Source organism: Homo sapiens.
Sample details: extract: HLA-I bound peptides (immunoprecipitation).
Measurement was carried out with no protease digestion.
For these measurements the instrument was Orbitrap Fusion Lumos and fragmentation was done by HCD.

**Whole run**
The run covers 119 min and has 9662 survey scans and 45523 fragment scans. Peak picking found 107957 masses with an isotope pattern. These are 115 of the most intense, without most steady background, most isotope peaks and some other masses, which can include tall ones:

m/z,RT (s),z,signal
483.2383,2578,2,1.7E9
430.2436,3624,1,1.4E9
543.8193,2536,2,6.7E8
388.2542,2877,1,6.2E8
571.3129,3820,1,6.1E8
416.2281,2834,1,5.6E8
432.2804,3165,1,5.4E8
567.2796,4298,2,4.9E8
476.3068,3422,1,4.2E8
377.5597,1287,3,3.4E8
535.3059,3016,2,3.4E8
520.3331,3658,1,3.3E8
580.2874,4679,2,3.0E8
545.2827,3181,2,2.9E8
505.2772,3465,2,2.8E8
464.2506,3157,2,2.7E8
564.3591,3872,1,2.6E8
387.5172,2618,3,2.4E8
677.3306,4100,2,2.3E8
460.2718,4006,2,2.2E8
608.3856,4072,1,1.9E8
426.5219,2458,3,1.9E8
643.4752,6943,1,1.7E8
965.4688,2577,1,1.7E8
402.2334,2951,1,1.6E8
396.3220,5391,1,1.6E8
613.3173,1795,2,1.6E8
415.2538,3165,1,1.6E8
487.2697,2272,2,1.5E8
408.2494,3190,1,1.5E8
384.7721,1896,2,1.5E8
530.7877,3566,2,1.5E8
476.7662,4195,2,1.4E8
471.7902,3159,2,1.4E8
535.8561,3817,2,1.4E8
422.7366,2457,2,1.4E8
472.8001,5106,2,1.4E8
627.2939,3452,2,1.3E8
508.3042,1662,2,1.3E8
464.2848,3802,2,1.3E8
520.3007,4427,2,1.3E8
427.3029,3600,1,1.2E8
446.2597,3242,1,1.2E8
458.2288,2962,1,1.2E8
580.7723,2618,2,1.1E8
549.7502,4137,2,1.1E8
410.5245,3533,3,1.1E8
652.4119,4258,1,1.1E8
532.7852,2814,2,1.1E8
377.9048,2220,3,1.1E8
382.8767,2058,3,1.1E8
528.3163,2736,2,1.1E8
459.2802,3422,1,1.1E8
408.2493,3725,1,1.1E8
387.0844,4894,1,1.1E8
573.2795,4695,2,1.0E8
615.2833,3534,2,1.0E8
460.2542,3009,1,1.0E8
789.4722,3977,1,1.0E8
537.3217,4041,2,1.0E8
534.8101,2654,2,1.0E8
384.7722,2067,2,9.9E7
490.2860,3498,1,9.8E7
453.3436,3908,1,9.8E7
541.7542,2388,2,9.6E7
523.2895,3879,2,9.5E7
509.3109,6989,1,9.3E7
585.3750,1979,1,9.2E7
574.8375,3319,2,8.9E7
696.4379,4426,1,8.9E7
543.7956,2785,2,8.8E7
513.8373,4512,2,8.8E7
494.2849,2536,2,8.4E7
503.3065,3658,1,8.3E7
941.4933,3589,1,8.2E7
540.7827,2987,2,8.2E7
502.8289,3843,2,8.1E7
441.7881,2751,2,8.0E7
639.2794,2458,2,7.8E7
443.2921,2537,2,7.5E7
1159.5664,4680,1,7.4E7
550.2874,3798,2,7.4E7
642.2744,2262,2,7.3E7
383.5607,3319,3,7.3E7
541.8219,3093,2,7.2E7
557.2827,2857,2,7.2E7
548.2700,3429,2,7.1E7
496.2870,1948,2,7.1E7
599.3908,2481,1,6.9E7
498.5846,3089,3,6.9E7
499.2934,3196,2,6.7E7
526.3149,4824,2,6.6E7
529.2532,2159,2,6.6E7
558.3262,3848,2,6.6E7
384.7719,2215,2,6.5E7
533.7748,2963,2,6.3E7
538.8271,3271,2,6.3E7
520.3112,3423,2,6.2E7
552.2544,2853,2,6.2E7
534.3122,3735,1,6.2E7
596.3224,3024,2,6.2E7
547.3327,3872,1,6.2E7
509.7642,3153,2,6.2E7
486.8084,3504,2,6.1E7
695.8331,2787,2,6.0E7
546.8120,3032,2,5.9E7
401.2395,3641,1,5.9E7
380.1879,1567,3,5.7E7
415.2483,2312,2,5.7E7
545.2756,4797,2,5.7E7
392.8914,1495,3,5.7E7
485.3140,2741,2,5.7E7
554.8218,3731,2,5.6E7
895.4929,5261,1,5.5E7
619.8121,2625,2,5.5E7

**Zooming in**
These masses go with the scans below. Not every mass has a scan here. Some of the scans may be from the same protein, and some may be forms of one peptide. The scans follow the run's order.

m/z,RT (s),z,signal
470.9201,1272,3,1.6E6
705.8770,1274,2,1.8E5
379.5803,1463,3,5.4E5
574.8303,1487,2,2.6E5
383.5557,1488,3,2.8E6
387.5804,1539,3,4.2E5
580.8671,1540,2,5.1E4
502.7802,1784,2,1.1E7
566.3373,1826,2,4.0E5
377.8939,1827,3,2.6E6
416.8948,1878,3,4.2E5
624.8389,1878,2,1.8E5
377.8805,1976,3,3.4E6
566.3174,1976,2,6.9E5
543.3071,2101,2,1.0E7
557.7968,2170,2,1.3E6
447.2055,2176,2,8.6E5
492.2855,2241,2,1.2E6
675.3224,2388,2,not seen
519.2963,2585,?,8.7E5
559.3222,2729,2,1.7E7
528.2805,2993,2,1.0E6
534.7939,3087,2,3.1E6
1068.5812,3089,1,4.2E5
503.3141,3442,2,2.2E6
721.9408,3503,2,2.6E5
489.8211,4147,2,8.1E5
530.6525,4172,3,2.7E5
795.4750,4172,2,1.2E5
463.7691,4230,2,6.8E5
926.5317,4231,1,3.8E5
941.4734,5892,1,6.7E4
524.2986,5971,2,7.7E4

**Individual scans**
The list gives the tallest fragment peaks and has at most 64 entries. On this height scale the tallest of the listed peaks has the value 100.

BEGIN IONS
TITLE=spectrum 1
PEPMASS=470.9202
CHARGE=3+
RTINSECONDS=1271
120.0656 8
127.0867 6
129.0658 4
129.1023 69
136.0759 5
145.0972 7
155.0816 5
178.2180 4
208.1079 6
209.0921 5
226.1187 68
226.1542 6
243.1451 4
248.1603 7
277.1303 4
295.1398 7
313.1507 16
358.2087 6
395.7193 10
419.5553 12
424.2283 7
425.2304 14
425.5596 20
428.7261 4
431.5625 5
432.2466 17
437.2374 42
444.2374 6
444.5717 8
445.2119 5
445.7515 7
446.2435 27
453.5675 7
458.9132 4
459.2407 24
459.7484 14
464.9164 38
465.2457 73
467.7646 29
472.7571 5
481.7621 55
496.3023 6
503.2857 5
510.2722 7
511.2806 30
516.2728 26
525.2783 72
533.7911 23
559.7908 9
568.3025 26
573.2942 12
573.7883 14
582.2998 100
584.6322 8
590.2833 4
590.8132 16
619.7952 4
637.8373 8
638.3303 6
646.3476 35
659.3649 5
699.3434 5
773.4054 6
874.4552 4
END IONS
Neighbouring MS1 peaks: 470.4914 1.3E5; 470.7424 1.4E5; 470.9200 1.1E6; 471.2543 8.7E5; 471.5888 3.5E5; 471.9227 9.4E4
Fragment ions: b_10(2+) at 582.2998, parent-NH3(3+) at 465.2457, b_9(2+) at 525.2783, b_8(2+) at 481.7621, b_7-H2O(2+) at 437.2374, parent-H2O(3+) at 464.9164, b_11(2+) at 646.3476, b_7(2+) at 446.2435, b_9-H2O(2+) at 516.2728, b_10-NH3(2+) at 573.7883, b_10-H2O(2+) at 573.2942, b_6(2+) at 395.7193, b_11-NH3(2+) at 637.8373, y_1 at 120.0656, y_2 at 248.1603, b_6-NH3 at 773.4054, b_4-NH3 at 496.3023, imm Y at 136.0759, b_8-H2O(2+) at 472.7571, b_5-NH3 at 659.3649, int. NK at 243.1451, b_7-NH3 at 874.4552
Top candidate: RRLSYNTASNKT (99%)

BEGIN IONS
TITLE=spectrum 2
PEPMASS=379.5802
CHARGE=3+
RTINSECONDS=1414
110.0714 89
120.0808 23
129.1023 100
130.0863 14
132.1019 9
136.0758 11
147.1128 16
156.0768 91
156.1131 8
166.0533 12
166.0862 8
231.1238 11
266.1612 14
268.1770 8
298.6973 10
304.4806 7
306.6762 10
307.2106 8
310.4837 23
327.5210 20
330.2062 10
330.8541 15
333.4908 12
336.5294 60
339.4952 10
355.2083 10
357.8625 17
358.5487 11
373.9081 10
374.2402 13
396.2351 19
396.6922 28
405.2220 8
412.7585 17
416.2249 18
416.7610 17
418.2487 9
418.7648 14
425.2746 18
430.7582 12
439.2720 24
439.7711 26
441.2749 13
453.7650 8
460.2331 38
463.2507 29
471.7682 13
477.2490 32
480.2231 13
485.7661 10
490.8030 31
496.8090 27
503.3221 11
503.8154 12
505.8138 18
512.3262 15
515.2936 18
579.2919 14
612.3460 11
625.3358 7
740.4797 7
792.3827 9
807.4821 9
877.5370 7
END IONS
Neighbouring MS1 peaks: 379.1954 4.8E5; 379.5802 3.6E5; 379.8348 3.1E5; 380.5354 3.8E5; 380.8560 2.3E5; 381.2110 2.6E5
Fragment ions: imm H at 110.0714, b_7(2+) isotope at 439.7711, b_7(2+) at 439.2720, parent-NH3(3+) isotope at 374.2402, b_7-NH3(2+) at 430.7582, b_8(2+) at 503.3221, parent-NH3(3+) at 373.9081, y_1 at 132.1019, b_2-NH3 at 268.1770, b_6 at 740.4797, b_7 at 877.5370
Top candidate: KRKEVVHKI (85%)

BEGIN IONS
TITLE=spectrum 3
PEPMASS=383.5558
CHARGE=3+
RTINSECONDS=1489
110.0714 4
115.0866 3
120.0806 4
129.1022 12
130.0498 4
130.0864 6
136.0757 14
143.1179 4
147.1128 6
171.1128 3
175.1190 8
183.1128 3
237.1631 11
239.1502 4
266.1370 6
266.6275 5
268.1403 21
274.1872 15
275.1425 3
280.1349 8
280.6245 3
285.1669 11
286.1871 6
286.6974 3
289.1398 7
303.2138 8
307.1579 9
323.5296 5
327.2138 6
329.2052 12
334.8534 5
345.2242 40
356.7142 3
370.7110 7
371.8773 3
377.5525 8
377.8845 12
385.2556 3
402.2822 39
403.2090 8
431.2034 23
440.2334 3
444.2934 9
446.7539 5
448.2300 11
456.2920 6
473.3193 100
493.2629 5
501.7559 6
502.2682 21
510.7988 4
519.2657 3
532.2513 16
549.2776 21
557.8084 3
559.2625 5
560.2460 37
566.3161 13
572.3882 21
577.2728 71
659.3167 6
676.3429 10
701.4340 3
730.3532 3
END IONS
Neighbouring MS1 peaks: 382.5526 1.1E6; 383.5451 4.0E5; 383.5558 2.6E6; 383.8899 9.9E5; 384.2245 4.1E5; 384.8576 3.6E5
Fragment ions: y_4 at 473.3193, b_4 at 577.2728, y_3 at 402.2822, b_4-NH3 at 560.2460, b_3-NH3 at 431.2034, y_5 at 572.3882, a_4 at 549.2776, b_2-NH3 at 268.1403, imm Y at 136.0757, y_1-H2O at 129.1022, parent-NH3(3+) at 377.8845, y_4(2+) at 237.1631, b_2 at 285.1669, b_3 at 448.2300, b_5 at 676.3429, parent-H2O(3+) at 377.5525, y_2 at 303.2138, b_4-H2O(2+) at 280.1349, b_4(2+) at 289.1398, y_4-NH3 at 456.2920, y_2-NH3 at 286.1871, b_5-NH3 at 659.3167, y_1 at 147.1128, y_1-NH3 at 130.0864, int. AVR at 327.2138, b_4-H2O at 559.2625, b_8-NH3(2+) at 493.2629, y_8(2+) at 510.7988, int. VA-CO at 143.1179, y_3-NH3 at 385.2556, y_5(2+) at 286.6974, int. VA at 171.1128, b_4-NH3(2+) at 280.6245, y_6 at 701.4340, b_6-NH3 at 730.3532
Top candidate: QRYEVAVRK (99%)

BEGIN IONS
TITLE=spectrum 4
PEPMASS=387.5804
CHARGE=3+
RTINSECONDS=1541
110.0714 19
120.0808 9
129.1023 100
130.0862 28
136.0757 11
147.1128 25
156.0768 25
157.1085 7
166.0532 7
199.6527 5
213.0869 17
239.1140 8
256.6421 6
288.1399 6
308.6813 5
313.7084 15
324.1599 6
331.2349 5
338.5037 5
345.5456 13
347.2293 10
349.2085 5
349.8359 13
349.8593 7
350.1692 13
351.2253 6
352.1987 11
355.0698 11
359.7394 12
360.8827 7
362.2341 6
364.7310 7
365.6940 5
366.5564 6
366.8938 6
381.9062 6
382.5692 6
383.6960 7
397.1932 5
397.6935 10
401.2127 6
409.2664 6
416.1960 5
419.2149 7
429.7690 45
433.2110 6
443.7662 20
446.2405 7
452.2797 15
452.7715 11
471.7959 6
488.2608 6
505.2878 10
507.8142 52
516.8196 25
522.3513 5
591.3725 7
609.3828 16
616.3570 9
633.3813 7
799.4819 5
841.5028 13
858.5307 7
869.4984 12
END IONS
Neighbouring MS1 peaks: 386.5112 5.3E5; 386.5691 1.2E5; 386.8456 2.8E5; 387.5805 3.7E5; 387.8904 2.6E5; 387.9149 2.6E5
Fragment ions: y_1-H2O at 129.1023, b_8(2+) at 507.8142, y_1-NH3 at 130.0862, y_1 at 147.1128, b_7(2+) at 443.7662, b_5-NH3 at 609.3828, b_5(2+) at 313.7084, b_7-NH3 at 869.4984, imm Y at 136.0757, b_2(2+) at 157.1085, b_3-NH3 at 409.2664, b_6(2+) at 362.2341, parent-NH3(3+) at 381.9062, b_4-NH3 at 522.3513
Top candidate: RRLISPYKK (99%)

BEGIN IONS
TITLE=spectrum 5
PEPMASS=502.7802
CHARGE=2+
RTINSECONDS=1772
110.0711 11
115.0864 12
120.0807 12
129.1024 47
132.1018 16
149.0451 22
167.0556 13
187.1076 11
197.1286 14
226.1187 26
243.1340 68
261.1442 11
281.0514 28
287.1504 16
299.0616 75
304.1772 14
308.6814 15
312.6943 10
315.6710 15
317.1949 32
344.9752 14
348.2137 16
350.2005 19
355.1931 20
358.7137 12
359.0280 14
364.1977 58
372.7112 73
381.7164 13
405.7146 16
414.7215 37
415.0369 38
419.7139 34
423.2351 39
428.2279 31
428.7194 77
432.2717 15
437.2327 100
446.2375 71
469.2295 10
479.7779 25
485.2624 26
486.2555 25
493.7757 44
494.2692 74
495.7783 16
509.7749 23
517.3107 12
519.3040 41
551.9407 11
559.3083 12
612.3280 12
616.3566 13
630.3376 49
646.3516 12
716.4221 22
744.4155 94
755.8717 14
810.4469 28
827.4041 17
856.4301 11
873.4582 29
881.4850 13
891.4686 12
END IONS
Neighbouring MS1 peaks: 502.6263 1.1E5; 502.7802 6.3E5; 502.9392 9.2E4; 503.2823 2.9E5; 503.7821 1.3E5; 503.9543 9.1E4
Fragment ions: b_7(2+) at 437.2327, b_6 at 744.4155, b_7-NH3(2+) at 428.7194, parent-NH3(2+) at 494.2692, b_6(2+) at 372.7112, y_2-H2O at 243.1340, b_6-NH3(2+) at 364.1977, parent-H2O(2+) at 493.7757, b_4 at 519.3040, b_7-H2O(2+) at 428.2279, b_7 at 873.4582, int. PQ at 226.1187, y_4 at 486.2555, a_6 at 716.4221, b_2-NH3 at 287.1504, y_1 at 132.1018, b_3 at 432.2717, b_5(2+) at 308.6814, b_2 at 304.1772, b_5 at 616.3566, imm F at 120.0807, b_7-NH3 at 856.4301, y_2 at 261.1442, y_4-NH3 at 469.2295
Top candidate: FRKSPQEL (90%)

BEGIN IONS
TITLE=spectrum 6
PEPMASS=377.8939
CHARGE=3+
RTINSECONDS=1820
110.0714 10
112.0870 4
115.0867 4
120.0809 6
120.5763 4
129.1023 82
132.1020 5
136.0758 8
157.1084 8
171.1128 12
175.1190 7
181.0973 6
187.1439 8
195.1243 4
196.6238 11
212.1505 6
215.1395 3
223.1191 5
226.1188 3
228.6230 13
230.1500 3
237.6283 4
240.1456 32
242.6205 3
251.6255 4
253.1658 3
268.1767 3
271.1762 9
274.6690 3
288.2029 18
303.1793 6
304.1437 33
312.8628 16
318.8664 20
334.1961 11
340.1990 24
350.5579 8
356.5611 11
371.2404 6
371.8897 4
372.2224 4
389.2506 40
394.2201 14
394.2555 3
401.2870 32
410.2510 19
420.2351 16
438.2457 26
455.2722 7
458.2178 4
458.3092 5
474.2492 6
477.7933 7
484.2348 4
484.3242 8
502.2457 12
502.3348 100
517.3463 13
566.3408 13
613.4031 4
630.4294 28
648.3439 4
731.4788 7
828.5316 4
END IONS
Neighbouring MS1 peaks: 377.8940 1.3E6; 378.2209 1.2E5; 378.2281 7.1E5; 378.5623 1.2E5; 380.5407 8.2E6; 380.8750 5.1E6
Fragment ions: y_4 at 502.3348, b_2 at 304.1437, y_3 at 401.2870, b_2-CH4SO at 240.1456, y_5 at 630.4294, b_4-CH4SO at 438.2457, y_2 at 288.2029, parent(2+) at 566.3408, b_4 at 502.2457, parent-CH4SO(3+) at 356.5611, y_2-NH3 at 271.1762, y_4-H2O at 484.3242, y_6 at 731.4788, a_4 at 474.2492, int. TLR at 371.2404, y_1 at 132.1020, b_4-H2O at 484.2348, imm R-NH3 at 112.0870, b_4(2+) at 251.6255, y_5-NH3 at 613.4031, parent-NH3(3+) at 372.2224, y_7 at 828.5316, parent-H2O(3+) at 371.8897, b_4-H2O(2+) at 242.6205
Top candidate: RM[+15.9949]PTKTLRI (99%)

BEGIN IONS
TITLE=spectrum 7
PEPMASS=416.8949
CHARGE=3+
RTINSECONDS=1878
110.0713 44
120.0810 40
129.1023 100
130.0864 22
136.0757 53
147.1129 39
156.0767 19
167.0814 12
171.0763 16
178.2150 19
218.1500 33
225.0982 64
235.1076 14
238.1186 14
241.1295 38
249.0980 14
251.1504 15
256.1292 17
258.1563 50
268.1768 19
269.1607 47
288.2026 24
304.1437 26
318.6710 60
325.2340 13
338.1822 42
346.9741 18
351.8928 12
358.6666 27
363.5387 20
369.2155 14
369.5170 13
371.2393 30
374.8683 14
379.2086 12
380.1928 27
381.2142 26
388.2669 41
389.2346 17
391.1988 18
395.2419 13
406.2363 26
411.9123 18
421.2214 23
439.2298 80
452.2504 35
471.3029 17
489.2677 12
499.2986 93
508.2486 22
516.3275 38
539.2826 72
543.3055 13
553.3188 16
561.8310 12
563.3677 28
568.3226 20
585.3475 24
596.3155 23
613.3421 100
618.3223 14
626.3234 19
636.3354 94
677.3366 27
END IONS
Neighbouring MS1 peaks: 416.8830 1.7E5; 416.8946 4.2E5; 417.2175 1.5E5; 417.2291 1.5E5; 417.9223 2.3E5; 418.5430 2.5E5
Fragment ions: b_5 at 613.3421, y_1-H2O at 129.1023, y_6 at 636.3354, b_4 at 499.2986, y_5 at 539.2826, y_6(2+) at 318.6710, imm Y at 136.0757, b_2 at 258.1563, y_1 at 147.1129, b_2-NH3 at 241.1295, y_4 at 452.2504, y_2 at 218.1500, b_3 at 371.2393, y_3 at 381.2142, a_5 at 585.3475, b_5-NH3 at 596.3155, y_1-NH3 at 130.0864, a_4 at 471.3029, int. PSA at 256.1292, y_6-H2O at 618.3223, int. PSA-H2O at 238.1186
Top candidate: TRIQNPSAYAK (99%)

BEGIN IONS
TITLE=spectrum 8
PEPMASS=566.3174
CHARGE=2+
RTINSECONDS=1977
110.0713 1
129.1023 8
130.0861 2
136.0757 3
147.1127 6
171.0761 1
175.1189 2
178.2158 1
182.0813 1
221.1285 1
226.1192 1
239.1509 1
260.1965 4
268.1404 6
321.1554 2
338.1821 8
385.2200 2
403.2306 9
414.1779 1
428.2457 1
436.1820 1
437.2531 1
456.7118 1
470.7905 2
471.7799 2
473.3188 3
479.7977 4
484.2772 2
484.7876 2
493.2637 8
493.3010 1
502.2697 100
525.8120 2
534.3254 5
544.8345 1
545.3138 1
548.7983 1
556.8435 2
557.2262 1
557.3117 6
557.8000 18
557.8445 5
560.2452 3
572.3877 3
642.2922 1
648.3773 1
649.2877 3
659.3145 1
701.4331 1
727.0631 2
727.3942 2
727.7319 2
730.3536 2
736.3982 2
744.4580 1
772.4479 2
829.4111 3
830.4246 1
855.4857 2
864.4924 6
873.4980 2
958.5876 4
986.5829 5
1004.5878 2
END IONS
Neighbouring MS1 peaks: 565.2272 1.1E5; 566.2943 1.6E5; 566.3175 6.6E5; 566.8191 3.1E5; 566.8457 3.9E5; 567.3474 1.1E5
Against scan 3, the neutral mass is about 17.03 Da lighter. Recurring here: scan 3's y_1, y_4, y_5 and y_6. Shifted by that mass: that scan's b_2 to 268.1404, b_4 to 560.2452, b_5 to 659.3145.
Fragment ions: parent-NH3(2+) at 557.8000, y_1-H2O at 129.1023, b_8(2+) at 493.2637, b_2 at 268.1404, y_7 at 864.4924, parent-H2O(2+) at 557.3117, y_1 at 147.1127, y_5 at 572.3877, imm Y at 136.0757, b_4 at 560.2452, y_4 at 473.3188, b_6 at 730.3536, b_5-H2O(2+) at 321.1554, y_1-NH3 at 130.0861, b_5 at 659.3145, b_3-NH3 at 414.1779, y_6 at 701.4331, b_5-NH3 at 642.2922
Top candidate: [-17.0265]-QRYEVAVRK (99%)

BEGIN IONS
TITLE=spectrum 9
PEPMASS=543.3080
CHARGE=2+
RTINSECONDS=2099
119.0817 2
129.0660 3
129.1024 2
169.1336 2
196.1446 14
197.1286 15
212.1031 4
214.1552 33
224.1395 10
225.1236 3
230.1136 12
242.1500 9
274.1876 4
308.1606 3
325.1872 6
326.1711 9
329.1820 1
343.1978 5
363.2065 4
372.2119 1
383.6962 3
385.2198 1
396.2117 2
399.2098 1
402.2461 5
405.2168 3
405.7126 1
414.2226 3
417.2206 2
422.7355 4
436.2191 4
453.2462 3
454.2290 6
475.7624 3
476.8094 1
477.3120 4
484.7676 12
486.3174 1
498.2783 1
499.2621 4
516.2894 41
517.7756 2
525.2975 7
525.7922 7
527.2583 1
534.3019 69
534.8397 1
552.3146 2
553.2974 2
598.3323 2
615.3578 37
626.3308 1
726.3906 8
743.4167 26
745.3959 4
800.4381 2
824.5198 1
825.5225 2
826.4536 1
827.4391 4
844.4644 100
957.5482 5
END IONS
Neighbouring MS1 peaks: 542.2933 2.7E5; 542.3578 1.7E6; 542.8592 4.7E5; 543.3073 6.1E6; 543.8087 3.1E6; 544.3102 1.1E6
Fragment ions: y_7 at 844.4644, parent-H2O(2+) at 534.3019, y_4 at 516.2894, y_5 at 615.3578, a_2 at 214.1552, y_6 at 743.4167, b_8(2+) at 484.7676, int. TQ at 230.1136, b_2-H2O at 224.1395, b_3-NH3 at 326.1711, b_2 at 242.1500, y_6-NH3 at 726.3906, b_3-H2O at 325.1872, b_4-NH3 at 454.2290, y_3 at 402.2461, y_8 at 957.5482, b_3 at 343.1978, y_2 at 274.1876, y_7-NH3 at 827.4391, y_4-NH3 at 499.2621, y_7(2+) at 422.7355, int. TQ-H2O at 212.1031, b_8-H2O(2+) at 475.7624, b_2-NH3 at 225.1236, b_4-H2O at 453.2462, y_7-NH3(2+) at 414.2226, y_5-NH3 at 598.3323, b_5-NH3 at 553.2974, b_5-H2O at 552.3146, y_4-H2O at 498.2783, y_7-H2O at 826.4536, y_3-NH3 at 385.2198, int. TQV at 329.1820, y_6(2+) at 372.2119, int. NQR at 399.2098
Top candidate: QITQVNQRV (99%)

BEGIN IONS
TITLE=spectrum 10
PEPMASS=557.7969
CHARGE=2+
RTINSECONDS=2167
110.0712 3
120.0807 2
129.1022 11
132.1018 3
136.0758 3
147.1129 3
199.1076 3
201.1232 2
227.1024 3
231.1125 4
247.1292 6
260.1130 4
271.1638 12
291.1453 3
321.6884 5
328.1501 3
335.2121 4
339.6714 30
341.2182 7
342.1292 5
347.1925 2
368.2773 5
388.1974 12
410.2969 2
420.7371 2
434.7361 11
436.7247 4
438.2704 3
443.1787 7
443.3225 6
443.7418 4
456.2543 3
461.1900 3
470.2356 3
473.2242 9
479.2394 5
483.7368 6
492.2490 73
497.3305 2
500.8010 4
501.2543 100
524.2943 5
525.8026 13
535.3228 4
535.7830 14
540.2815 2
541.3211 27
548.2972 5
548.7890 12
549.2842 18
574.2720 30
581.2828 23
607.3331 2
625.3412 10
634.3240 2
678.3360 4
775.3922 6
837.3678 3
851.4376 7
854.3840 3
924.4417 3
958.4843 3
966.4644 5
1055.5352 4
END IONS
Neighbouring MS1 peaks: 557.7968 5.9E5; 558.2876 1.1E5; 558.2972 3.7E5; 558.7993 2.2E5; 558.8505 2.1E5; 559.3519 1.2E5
Fragment ions: b_8(2+) at 492.2490, y_5 at 574.2720, b_4 at 541.3211, parent-NH3(2+) at 549.2842, b_4(2+) at 271.1638, parent-H2O(2+) at 548.7890, b_7(2+) at 434.7361, b_5-NH3 at 625.3412, y_4 at 473.2242, b_7-NH3 at 851.4376, int. DTPE at 443.1787, b_8-NH3(2+) at 483.7368, y_2 at 247.1292, b_8-NH3 at 966.4644, b_5(2+) at 321.6884, int. PED at 342.1292, b_4-NH3 at 524.2943, y_1 at 132.1018, int. TP at 199.1076, int. TPE at 328.1501, int. RDTP at 470.2356, int. PE at 227.1024, y_8 at 958.4843
Top candidate: RIRDTPEDI (99%)

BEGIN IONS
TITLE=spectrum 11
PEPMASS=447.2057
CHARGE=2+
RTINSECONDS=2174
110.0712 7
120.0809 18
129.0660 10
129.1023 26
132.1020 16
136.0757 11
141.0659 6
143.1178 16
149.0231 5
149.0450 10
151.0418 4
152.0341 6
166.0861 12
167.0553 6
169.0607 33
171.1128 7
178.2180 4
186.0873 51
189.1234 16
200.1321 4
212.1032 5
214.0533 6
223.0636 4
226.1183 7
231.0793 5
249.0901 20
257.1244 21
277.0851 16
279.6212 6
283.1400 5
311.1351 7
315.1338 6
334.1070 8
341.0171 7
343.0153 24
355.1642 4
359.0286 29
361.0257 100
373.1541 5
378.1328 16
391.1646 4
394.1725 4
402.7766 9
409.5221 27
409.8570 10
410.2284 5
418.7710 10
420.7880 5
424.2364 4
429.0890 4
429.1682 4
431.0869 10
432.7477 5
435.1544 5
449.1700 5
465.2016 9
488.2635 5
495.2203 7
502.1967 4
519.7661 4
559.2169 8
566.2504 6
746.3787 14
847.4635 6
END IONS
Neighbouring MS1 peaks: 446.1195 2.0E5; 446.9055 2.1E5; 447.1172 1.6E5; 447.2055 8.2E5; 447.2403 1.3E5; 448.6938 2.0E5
Fragment ions: b_2 at 186.0873, b_2-NH3 at 169.0607, b_3 at 257.1244, y_1 at 132.1020, int. TM[+15.9949]E at 378.1328, y_2 at 189.1234, y_4 at 465.2016, b_6-NH3 at 559.2169, int. M[+15.9949]EG at 334.1070, b_4-NH3 at 311.1351, y_2-H2O at 171.1128, y_5 at 566.2504, int. TM[+15.9949]EG at 435.1544, int. ATM[+15.9949]E at 449.1700, int. AATM[+15.9949] at 391.1646
Top candidate: GQAATM[+15.9949]EGI (99%)

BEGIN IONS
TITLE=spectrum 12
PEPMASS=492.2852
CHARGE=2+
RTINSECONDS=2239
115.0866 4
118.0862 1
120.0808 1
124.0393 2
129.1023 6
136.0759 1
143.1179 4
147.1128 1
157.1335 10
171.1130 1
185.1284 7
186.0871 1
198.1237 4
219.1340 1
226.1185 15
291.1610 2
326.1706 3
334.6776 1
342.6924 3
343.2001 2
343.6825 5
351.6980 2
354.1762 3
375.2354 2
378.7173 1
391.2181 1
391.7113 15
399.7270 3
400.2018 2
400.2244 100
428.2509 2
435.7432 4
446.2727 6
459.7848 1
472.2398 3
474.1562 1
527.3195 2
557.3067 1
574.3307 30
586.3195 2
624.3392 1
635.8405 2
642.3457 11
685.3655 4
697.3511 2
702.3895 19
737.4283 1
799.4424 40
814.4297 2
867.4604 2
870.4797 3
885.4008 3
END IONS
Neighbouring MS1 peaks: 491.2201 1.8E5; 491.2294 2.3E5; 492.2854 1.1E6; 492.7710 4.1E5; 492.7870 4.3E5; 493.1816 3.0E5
Fragment ions: y_7(2+) at 400.2244, y_7 at 799.4424, y_5 at 574.3307, y_6 at 702.3895, y_7-NH3(2+) at 391.7113, int. PQ at 226.1185, a_2 at 157.1335, b_2 at 185.1284, y_4 at 446.2727, y_6-NH3 at 685.3655, y_8(2+) at 435.7432, int. PQ-CO at 198.1237, y_6-H2O(2+) at 342.6924, y_8 at 870.4797, int. PQQ at 354.1762, y_6(2+) at 351.6980, y_3 at 375.2354, y_2 at 219.1340, y_7-H2O(2+) at 391.2181, y_5-NH3 at 557.3067
Top candidate: LAPQQARSL (99%)

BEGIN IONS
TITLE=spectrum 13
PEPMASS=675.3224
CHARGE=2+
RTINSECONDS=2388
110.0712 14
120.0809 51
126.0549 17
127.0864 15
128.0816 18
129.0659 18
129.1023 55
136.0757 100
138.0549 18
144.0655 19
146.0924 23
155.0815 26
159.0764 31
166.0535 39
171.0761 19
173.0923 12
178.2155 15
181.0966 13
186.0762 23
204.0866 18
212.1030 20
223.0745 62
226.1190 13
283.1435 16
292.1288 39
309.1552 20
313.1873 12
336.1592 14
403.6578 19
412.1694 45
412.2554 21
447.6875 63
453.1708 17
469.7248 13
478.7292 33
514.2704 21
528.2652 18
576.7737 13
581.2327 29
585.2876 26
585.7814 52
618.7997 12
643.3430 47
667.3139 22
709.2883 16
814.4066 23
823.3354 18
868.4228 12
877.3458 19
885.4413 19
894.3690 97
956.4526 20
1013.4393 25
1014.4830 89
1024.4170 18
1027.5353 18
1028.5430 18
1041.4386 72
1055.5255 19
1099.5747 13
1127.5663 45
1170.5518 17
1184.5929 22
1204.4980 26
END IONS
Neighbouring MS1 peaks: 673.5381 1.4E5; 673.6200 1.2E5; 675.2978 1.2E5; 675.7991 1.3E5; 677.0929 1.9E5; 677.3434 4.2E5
Fragment ions: b_10 at 1014.4830, y_2 at 223.0745, b_11 at 1127.5663, y_1 at 166.0535, y_2-CH4SO at 159.0764, b_8 at 814.4066, b_12 at 1184.5929, b_9 at 885.4413, y_3 at 336.1592, a_11 at 1099.5747, b_9-NH3 at 868.4228
Top candidate: GRIVEGSDAEIGM[+15.9949] (90%)
Another precursor seems to contribute: HDEAQQNAFYQ, charge 2, m/z 675.79; its peaks: b_4 at 453.1708, b_5 at 581.2327, b_6 at 709.2883, b_7 at 823.3354, b_8 at 894.3690, b_9 at 1041.4386, b_10 at 1204.4980

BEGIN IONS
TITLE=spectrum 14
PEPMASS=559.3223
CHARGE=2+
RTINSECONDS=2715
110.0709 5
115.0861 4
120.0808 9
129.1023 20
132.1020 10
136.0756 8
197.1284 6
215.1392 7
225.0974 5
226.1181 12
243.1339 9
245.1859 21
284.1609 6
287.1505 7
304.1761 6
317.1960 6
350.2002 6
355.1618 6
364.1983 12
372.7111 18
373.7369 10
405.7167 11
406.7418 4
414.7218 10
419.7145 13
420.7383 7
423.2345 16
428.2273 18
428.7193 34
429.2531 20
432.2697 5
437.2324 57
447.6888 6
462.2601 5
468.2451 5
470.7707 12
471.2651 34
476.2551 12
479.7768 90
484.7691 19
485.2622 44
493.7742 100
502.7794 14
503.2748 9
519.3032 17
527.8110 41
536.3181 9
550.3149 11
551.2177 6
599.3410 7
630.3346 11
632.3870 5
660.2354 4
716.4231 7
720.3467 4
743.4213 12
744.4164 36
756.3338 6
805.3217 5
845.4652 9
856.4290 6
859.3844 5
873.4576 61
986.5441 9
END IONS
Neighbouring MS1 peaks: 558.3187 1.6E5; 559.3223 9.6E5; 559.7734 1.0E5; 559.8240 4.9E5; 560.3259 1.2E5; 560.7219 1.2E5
Compared with scan 5, this peptide measures about 113.08 Da heavier. Recurring here: scan 5's b_2, b_3, b_4, b_6, b_6(2+), b_7, b_7(2+) and y_1. Shifted by that mass: scan 5's y_4 to 599.3410 (y_5 here).
Fragment ions: b_8(2+) at 493.7742, b_7 at 873.4576, b_7(2+) at 437.2324, y_4-NH3 at 485.2622, b_6 at 744.4164, b_7-NH3(2+) at 428.7193, y_2 at 245.1859, b_8-H2O(2+) at 484.7691, b_7-H2O(2+) at 428.2273, b_6(2+) at 372.7111, b_4 at 519.3032, int. PQ at 226.1181, b_6-NH3(2+) at 364.1983, parent-H2O(2+) at 550.3149, y_1 at 132.1020, a_7 at 845.4652, b_8 at 986.5441, imm F at 120.0808, int. EL at 243.1339, y_5 at 599.3410, a_6 at 716.4231, int. EL-CO at 215.1392, b_2-NH3 at 287.1505, b_2 at 304.1761, int. PQE at 355.1618, b_7-NH3 at 856.4290, b_3 at 432.2697, int. PQEL at 468.2451
Top candidate: FRKSPQELL (99%)

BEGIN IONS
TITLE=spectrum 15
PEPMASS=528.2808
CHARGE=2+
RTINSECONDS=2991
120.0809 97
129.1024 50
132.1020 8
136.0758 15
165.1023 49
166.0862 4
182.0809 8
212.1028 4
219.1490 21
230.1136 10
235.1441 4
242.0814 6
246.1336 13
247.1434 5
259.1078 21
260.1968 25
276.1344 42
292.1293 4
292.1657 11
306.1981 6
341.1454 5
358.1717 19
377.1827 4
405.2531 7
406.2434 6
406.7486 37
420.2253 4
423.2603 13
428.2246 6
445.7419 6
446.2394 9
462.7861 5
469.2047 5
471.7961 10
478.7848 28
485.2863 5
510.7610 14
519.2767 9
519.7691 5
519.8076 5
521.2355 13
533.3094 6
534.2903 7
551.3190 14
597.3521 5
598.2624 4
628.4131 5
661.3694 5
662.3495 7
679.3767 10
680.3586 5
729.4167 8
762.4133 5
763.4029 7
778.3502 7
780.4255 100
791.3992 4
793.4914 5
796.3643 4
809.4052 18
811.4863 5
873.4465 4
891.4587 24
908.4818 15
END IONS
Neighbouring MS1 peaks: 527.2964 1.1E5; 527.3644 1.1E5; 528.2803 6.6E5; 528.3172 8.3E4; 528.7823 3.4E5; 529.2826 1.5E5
Fragment ions: y_6 at 780.4255, imm F at 120.0809, b_2 at 276.1344, y_2 at 260.1968, y_7-NH3 at 891.4587, b_2-NH3 at 259.1078, int. QTQ at 358.1717, imm Y at 136.0758, y_7 at 908.4818, y_4 at 551.3190, int. TQQY at 521.2355, y_3 at 423.2603, int. YK at 292.1657, y_5 at 679.3767, int. QT at 230.1136, parent-H2O(2+) at 519.2767, y_1 at 132.1020, y_4-NH3 at 534.2903, y_6-NH3 at 763.4029, b_6-H2O at 778.3502, y_5-NH3 at 662.3495, y_3-H2O at 405.2531, y_7-H2O(2+) at 445.7419, y_4-H2O at 533.3094, y_6-H2O at 762.4133, parent-NH3(2+) at 519.7691, int. QT-H2O at 212.1028, b_3 at 377.1827, b_6 at 796.3643, int. QY at 292.1293, int. QYK at 420.2253
Top candidate: FQTQQYKL (99%)

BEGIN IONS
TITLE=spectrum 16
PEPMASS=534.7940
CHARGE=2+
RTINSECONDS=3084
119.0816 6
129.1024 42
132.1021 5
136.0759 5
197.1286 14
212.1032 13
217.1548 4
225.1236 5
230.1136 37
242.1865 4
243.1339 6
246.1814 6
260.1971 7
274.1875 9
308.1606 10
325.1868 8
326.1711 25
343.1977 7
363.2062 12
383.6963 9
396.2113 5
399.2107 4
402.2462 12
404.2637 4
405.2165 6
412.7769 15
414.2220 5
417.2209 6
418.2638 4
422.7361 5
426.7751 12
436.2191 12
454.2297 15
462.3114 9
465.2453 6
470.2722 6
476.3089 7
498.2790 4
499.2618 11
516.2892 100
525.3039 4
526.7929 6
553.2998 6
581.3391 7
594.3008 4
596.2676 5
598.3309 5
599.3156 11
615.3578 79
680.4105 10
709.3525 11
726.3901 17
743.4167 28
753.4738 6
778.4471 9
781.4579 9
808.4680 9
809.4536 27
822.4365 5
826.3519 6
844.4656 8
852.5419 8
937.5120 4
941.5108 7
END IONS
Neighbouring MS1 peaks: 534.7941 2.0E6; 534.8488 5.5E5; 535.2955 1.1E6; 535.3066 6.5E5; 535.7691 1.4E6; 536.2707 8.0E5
Relative to scan 9, this peptide measures about 17.03 Da lighter. Shared peaks include that scan's y_2, y_3, y_4, y_5, y_6, y_7 and y_7(2+). Moved by the same mass: scan 9's b_2 to 225.1236, b_3 to 326.1711.
Fragment ions: y_4 at 516.2892, y_5 at 615.3578, int. TQ at 230.1136, y_6 at 743.4167, b_3 at 326.1711, y_6-NH3 at 726.3901, b_4 at 454.2297, a_2 at 197.1286, int. TQ-H2O at 212.1032, y_3 at 402.2462, b_4-H2O at 436.2191, y_4-NH3 at 499.2618, b_3-H2O at 308.1606, y_2 at 274.1875, int. ITQ-H2O at 325.1868, y_7 at 844.4656, int. ITQ at 343.1977, b_5 at 553.2998, y_8-H2O(2+) at 470.2722, y_5-NH3 at 598.3309, y_7-NH3(2+) at 414.2220, b_2 at 225.1236, y_7(2+) at 422.7361, y_4-H2O at 498.2790, int. NQR at 399.2107, a_5 at 525.3039
Top candidate: [-17.0265]-QITQVNQRV (99%)

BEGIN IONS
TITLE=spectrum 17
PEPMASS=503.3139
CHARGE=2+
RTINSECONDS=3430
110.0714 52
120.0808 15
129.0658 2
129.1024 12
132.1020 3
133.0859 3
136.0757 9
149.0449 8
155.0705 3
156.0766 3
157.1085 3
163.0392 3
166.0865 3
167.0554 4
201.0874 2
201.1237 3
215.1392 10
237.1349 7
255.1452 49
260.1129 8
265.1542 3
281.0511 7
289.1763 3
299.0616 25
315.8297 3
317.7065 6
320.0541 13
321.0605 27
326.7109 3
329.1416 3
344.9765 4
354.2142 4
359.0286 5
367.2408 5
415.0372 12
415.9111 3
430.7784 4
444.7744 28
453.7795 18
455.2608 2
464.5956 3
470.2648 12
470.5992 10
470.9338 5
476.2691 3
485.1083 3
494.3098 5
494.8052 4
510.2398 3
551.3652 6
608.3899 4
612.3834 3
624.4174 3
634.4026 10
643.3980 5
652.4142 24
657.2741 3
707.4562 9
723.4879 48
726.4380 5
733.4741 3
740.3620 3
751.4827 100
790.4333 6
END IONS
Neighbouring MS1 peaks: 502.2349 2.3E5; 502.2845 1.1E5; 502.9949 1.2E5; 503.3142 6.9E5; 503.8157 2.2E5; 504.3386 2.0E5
Fragment ions: b_7 at 751.4827, imm H at 110.0714, y_2 at 255.1452, a_7 at 723.4879, b_8(2+) at 444.7744, b_6 at 652.4142, int. LT at 215.1392, b_6-H2O at 634.4026, y_2-H2O at 237.1349, b_5 at 551.3652, b_6-H2O(2+) at 317.7065, parent-H2O(2+) at 494.3098, parent-NH3(2+) at 494.8052, y_3 at 354.2142, b_6(2+) at 326.7109, int. TV at 201.1237, a_6 at 624.4174, b_7-H2O at 733.4741, y_4 at 455.2608
Top candidate: RLPALTVHV (99%)

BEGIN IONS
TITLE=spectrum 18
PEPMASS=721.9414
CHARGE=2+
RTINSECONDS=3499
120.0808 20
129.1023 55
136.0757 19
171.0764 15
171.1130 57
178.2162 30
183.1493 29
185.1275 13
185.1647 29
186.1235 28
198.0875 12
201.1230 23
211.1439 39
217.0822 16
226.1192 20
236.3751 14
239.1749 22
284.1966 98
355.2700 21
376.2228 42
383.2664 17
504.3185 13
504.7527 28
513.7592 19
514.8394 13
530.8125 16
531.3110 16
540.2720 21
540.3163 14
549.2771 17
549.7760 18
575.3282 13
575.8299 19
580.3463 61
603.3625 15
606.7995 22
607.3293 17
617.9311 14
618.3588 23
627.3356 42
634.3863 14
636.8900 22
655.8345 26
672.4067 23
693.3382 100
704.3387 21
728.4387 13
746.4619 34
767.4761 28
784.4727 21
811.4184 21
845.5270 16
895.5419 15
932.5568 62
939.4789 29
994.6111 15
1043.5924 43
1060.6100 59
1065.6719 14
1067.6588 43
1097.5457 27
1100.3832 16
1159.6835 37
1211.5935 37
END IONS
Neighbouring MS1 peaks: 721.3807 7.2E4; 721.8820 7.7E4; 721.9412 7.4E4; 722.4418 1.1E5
Fragment ions: b_3 at 284.1966, y_8 at 932.5568, y_10(2+) at 580.3463, y_9 at 1060.6100, b_2 at 171.1130, b_10 at 1067.6588, y_9-NH3 at 1043.5924, y_3 at 376.2228, y_10 at 1159.6835, y_6 at 746.4619, y_12(2+) at 672.4067, y_5 at 618.3588, y_11(2+) at 636.8900, a_4 at 355.2700, imm F at 120.0808, b_4 at 383.2664, y_9(2+) isotope at 531.3110, y_9(2+) at 530.8125, y_7 at 845.5270, y_4 at 504.3185
Top candidate: VAIVQSVKNKPLF (99%)

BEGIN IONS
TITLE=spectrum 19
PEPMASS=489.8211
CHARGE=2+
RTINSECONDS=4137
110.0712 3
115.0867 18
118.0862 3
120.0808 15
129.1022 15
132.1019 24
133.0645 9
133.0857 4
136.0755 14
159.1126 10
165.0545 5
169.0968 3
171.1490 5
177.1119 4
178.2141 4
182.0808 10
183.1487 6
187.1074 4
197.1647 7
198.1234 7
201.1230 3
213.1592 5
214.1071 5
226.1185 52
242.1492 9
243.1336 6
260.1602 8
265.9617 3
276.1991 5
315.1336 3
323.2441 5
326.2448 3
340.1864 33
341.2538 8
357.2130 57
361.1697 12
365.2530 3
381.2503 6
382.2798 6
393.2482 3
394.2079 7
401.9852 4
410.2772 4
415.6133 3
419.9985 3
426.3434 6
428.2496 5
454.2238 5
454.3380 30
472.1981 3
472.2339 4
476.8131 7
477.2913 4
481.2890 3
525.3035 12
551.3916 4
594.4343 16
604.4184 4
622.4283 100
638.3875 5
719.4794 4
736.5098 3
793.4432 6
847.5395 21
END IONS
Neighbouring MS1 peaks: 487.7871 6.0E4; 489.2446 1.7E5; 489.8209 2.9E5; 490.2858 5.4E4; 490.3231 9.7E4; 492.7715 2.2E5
Fragment ions: b_6 at 622.4283, y_3 at 357.2130, int. PQ at 226.1185, y_3-NH3 at 340.1864, b_4 at 454.3380, y_1 at 132.1019, b_8 at 847.5395, a_6 at 594.4343, y_5 at 525.3035, y_2-H2O at 242.1492, b_3 at 341.2538, y_2 at 260.1602, int. PQ-CO at 198.1234, int. PAPQ at 394.2079, y_2-NH3 at 243.1336, int. VLPA at 381.2503, a_4 at 426.3434, b_3-H2O at 323.2441, int. LV at 213.1592, y_6 at 638.3875, b_5(2+) at 276.1991, y_4 at 428.2496, b_6-H2O at 604.4184, b_7 at 719.4794, b_5 at 551.3916, int. LVL at 326.2448, int. PA at 169.0968
Top candidate: KLVLPAPQI (99%)

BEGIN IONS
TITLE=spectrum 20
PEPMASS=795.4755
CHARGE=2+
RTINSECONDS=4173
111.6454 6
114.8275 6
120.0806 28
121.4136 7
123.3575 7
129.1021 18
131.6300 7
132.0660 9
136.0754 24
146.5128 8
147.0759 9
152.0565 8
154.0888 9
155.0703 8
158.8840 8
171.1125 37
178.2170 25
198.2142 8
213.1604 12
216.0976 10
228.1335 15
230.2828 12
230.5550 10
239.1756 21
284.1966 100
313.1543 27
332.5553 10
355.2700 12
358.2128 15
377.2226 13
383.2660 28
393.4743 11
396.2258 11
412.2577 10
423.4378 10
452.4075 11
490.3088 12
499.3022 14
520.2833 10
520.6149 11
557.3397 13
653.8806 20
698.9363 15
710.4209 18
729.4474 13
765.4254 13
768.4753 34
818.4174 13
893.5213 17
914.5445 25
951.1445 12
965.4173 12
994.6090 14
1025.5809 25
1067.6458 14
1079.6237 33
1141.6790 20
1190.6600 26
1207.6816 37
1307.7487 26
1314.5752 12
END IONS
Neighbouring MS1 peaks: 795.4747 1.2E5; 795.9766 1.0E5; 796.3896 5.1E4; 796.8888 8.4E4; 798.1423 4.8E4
Against scan 18, the neutral mass is about 147.07 Da heavier. Shared peaks include that scan's b_2, b_3, b_4 and b_10. Moved by the same mass, divided by the ion's charge: that scan's y_5 to 765.4254 (y_6 here), y_6 to 893.5213 (y_7 here), y_8 to 1079.6237 (y_9 here), y_9 to 1207.6816 (y_10 here), y_10(2+) to 653.8806 (y_11(2+) here).
Fragment ions: b_3 at 284.1966, y_10 at 1207.6816, b_2 at 171.1125, y_9 at 1079.6237, imm F at 120.0806, b_4 at 383.2660, y_2 at 313.1543, y_10-NH3 at 1190.6600, y_11(2+) at 653.8806, y_12(2+) at 710.4209, y_7 at 893.5213, int. PLF at 358.2128, b_10 at 1067.6458, y_6 at 765.4254, a_4 at 355.2700, int. AIVQ at 412.2577
Top candidate: VAIVQSVKNKPLFF (99%)

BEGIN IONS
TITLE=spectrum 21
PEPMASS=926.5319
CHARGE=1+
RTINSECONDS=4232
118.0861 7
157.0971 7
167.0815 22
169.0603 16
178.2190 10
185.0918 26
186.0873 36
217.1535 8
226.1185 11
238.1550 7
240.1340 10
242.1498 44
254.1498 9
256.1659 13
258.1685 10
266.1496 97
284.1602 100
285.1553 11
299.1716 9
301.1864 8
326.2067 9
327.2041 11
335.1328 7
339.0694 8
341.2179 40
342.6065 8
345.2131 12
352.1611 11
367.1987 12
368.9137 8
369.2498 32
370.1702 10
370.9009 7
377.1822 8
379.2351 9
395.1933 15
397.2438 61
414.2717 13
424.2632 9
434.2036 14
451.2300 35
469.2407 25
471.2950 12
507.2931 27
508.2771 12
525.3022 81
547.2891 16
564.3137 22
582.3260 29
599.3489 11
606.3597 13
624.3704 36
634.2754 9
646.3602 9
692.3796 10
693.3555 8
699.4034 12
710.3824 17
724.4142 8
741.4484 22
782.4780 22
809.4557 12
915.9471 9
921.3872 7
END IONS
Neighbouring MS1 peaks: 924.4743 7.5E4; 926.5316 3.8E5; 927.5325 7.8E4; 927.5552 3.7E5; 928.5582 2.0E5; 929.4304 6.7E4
Fragment ions: int. PSV at 284.1602, int. PSV-H2O at 266.1496, int. PSVLQ at 525.3022, int. PSVL at 397.2438, int. VLQ at 341.2179, b_2 at 186.0873, int. PSVLQV at 624.3704, b_5-H2O at 451.2300, b_6 at 582.3260, b_5 at 469.2407, b_6-H2O at 564.3137, y_7 at 741.4484, b_7 at 710.3824, y_3 at 345.2131, b_8 at 809.4557, y_3-H2O at 327.2041, b_4-H2O at 352.1611, b_4 at 370.1702, b_7-H2O at 692.3796, b_7-NH3 at 693.3555, y_2 at 217.1535, y_1 at 118.0861
Top candidate: GQPSVLQVV (99%)

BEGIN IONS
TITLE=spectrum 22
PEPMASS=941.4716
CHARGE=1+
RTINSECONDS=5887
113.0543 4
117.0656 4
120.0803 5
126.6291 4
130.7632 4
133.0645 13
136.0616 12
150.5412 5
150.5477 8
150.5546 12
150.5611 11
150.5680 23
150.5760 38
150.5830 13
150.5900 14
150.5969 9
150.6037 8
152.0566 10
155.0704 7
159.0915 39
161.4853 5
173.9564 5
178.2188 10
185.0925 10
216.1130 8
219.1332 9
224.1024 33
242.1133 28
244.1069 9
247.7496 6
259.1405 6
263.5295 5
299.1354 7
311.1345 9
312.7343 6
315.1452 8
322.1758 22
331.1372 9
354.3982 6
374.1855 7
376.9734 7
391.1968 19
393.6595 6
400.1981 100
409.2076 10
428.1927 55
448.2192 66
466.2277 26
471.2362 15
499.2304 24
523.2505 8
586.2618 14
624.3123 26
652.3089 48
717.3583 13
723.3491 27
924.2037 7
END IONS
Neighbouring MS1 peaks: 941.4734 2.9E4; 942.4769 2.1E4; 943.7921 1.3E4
Fragment ions: b_5-H2O at 448.2192, int. PSGW at 428.1927, b_6 at 652.3089, imm W at 159.0915, int. PSG-H2O at 224.1024, int. PSG at 242.1133, b_7 at 723.3491, b_5 at 466.2277, a_6 at 624.3123, int. PSGWA at 499.2304, b_3 at 322.1758, b_4-H2O at 391.1968, int. PSGWAS at 586.2618, y_7 at 717.3583, b_4 at 409.2076, int. SGW at 331.1372, y_2 at 219.1332, int. GWA at 315.1452
Top candidate: [-17.0265]-QLPSGWASI (99%)

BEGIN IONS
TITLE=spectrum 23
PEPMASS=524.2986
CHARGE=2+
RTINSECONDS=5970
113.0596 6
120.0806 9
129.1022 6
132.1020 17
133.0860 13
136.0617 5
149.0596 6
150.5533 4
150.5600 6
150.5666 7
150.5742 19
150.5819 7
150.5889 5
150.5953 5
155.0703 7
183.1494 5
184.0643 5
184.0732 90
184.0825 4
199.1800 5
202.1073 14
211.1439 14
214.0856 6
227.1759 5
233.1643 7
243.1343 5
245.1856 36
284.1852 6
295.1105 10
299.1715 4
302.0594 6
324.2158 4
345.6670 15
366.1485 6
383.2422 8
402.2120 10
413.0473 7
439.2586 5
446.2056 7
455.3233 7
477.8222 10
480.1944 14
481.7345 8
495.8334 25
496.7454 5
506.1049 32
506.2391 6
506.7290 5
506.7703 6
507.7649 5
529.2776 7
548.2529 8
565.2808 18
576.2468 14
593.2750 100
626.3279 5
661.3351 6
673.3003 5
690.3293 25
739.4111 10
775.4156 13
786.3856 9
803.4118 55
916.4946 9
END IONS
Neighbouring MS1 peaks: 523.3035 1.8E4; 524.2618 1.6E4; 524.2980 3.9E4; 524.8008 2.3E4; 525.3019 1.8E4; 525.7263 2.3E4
Fragment ions: b_5 at 593.2750, b_7 at 803.4118, y_2 at 245.1856, b_6 at 690.3293, a_5 at 565.2808, y_1 at 132.1020, b_4 at 480.1944, b_5-NH3 at 576.2468, a_7 at 775.4156, b_7-CH4SO at 739.4111, b_2 at 295.1105, imm F at 120.0806, b_8 at 916.4946, b_7-NH3 at 786.3856, b_5-CH4SO at 529.2776, int. M[+15.9949]ANI at 446.2056, y_4 at 455.3233, b_3 at 366.1485, b_6-NH3 at 673.3003, y_2-H2O at 227.1759, b_6-CH4SO at 626.3279, int. ANI at 299.1715
Top candidate: FM[+15.9949]ANIPLLL (99%)

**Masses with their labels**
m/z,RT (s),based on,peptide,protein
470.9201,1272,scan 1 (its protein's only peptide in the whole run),RRLSYNTASNKT,RPL34 (rests on one peptide)
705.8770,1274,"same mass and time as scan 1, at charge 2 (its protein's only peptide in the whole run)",RRLSYNTASNKT,RPL34 (rests on one peptide)
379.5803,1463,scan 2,KRKEVVHKI,STAT1
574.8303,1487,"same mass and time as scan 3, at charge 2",QRYEVAVRK,ACOX1
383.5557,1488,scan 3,QRYEVAVRK,ACOX1
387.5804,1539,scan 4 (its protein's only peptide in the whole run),RRLISPYKK,HAT1 (rests on one peptide)
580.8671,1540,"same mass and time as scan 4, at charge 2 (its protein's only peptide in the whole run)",RRLISPYKK,HAT1 (rests on one peptide)
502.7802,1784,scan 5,FRKSPQEL,F2
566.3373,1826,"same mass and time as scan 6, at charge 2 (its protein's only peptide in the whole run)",RM[+15.9949]PTKTLRI,RPS20 (rests on one peptide)
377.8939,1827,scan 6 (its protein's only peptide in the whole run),RM[+15.9949]PTKTLRI,RPS20 (rests on one peptide)
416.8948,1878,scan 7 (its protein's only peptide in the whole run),TRIQNPSAYAK,LARP4B (rests on one peptide)
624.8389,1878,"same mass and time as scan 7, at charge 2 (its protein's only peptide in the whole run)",TRIQNPSAYAK,LARP4B (rests on one peptide)
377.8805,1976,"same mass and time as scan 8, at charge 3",[-17.0265]-QRYEVAVRK,ACOX1
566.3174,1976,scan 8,[-17.0265]-QRYEVAVRK,ACOX1
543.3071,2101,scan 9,QITQVNQRV,ACOX1
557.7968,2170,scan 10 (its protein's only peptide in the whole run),RIRDTPEDI,WDR55 (rests on one peptide)
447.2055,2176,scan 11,GQAATM[+15.9949]EGI,NONO
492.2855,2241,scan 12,LAPQQARSL,F2
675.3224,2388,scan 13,GRIVEGSDAEIGM[+15.9949],F2
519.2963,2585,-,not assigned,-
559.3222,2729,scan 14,FRKSPQELL,F2
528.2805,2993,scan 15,FQTQQYKL,ACOX1
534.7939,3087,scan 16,[-17.0265]-QITQVNQRV,ACOX1
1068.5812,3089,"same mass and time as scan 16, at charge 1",[-17.0265]-QITQVNQRV,ACOX1
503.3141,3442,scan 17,RLPALTVHV,PSAP
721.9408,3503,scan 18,VAIVQSVKNKPLF,ANXA6
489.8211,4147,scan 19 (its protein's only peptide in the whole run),KLVLPAPQI,CDC5L (rests on one peptide)
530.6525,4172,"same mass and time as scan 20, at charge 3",VAIVQSVKNKPLFF,ANXA6
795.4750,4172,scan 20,VAIVQSVKNKPLFF,ANXA6
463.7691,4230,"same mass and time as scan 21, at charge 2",GQPSVLQVV,F2
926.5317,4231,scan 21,GQPSVLQVV,F2
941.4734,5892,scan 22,[-17.0265]-QLPSGWASI,STAT1
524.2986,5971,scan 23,FM[+15.9949]ANIPLLL,PSAP

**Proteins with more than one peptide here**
- Scans 2 and 22: 2 peptides of Signal transducer and activator of transcription 1-alpha/beta (STAT1, P42224). These scans cover residues 209-217 and 463-471 of its 750 residues.
- Scans 3, 8, 9, 15 and 16: 3 peptides of Peroxisomal acyl-coenzyme A oxidase 1 (ACOX1, Q15067). These scans cover residues 58-66, 324-331 and 584-592 of its 660 residues.
- Scans 5, 12, 13, 14 and 21: 5 peptides of Prothrombin (F2, P00734). These scans cover residues 29-37, 362-374, 382-390 and 518-526 of its 622 residues.
- Scans 17 and 23: 2 peptides of Prosaposin (PSAP, P07602). These scans cover residues 171-179 and 392-400 of its 524 residues.
- Scans 18 and 20: 2 peptides of Annexin A6 (ANXA6, P08133). These scans cover residues 591-604 of its 673 residues.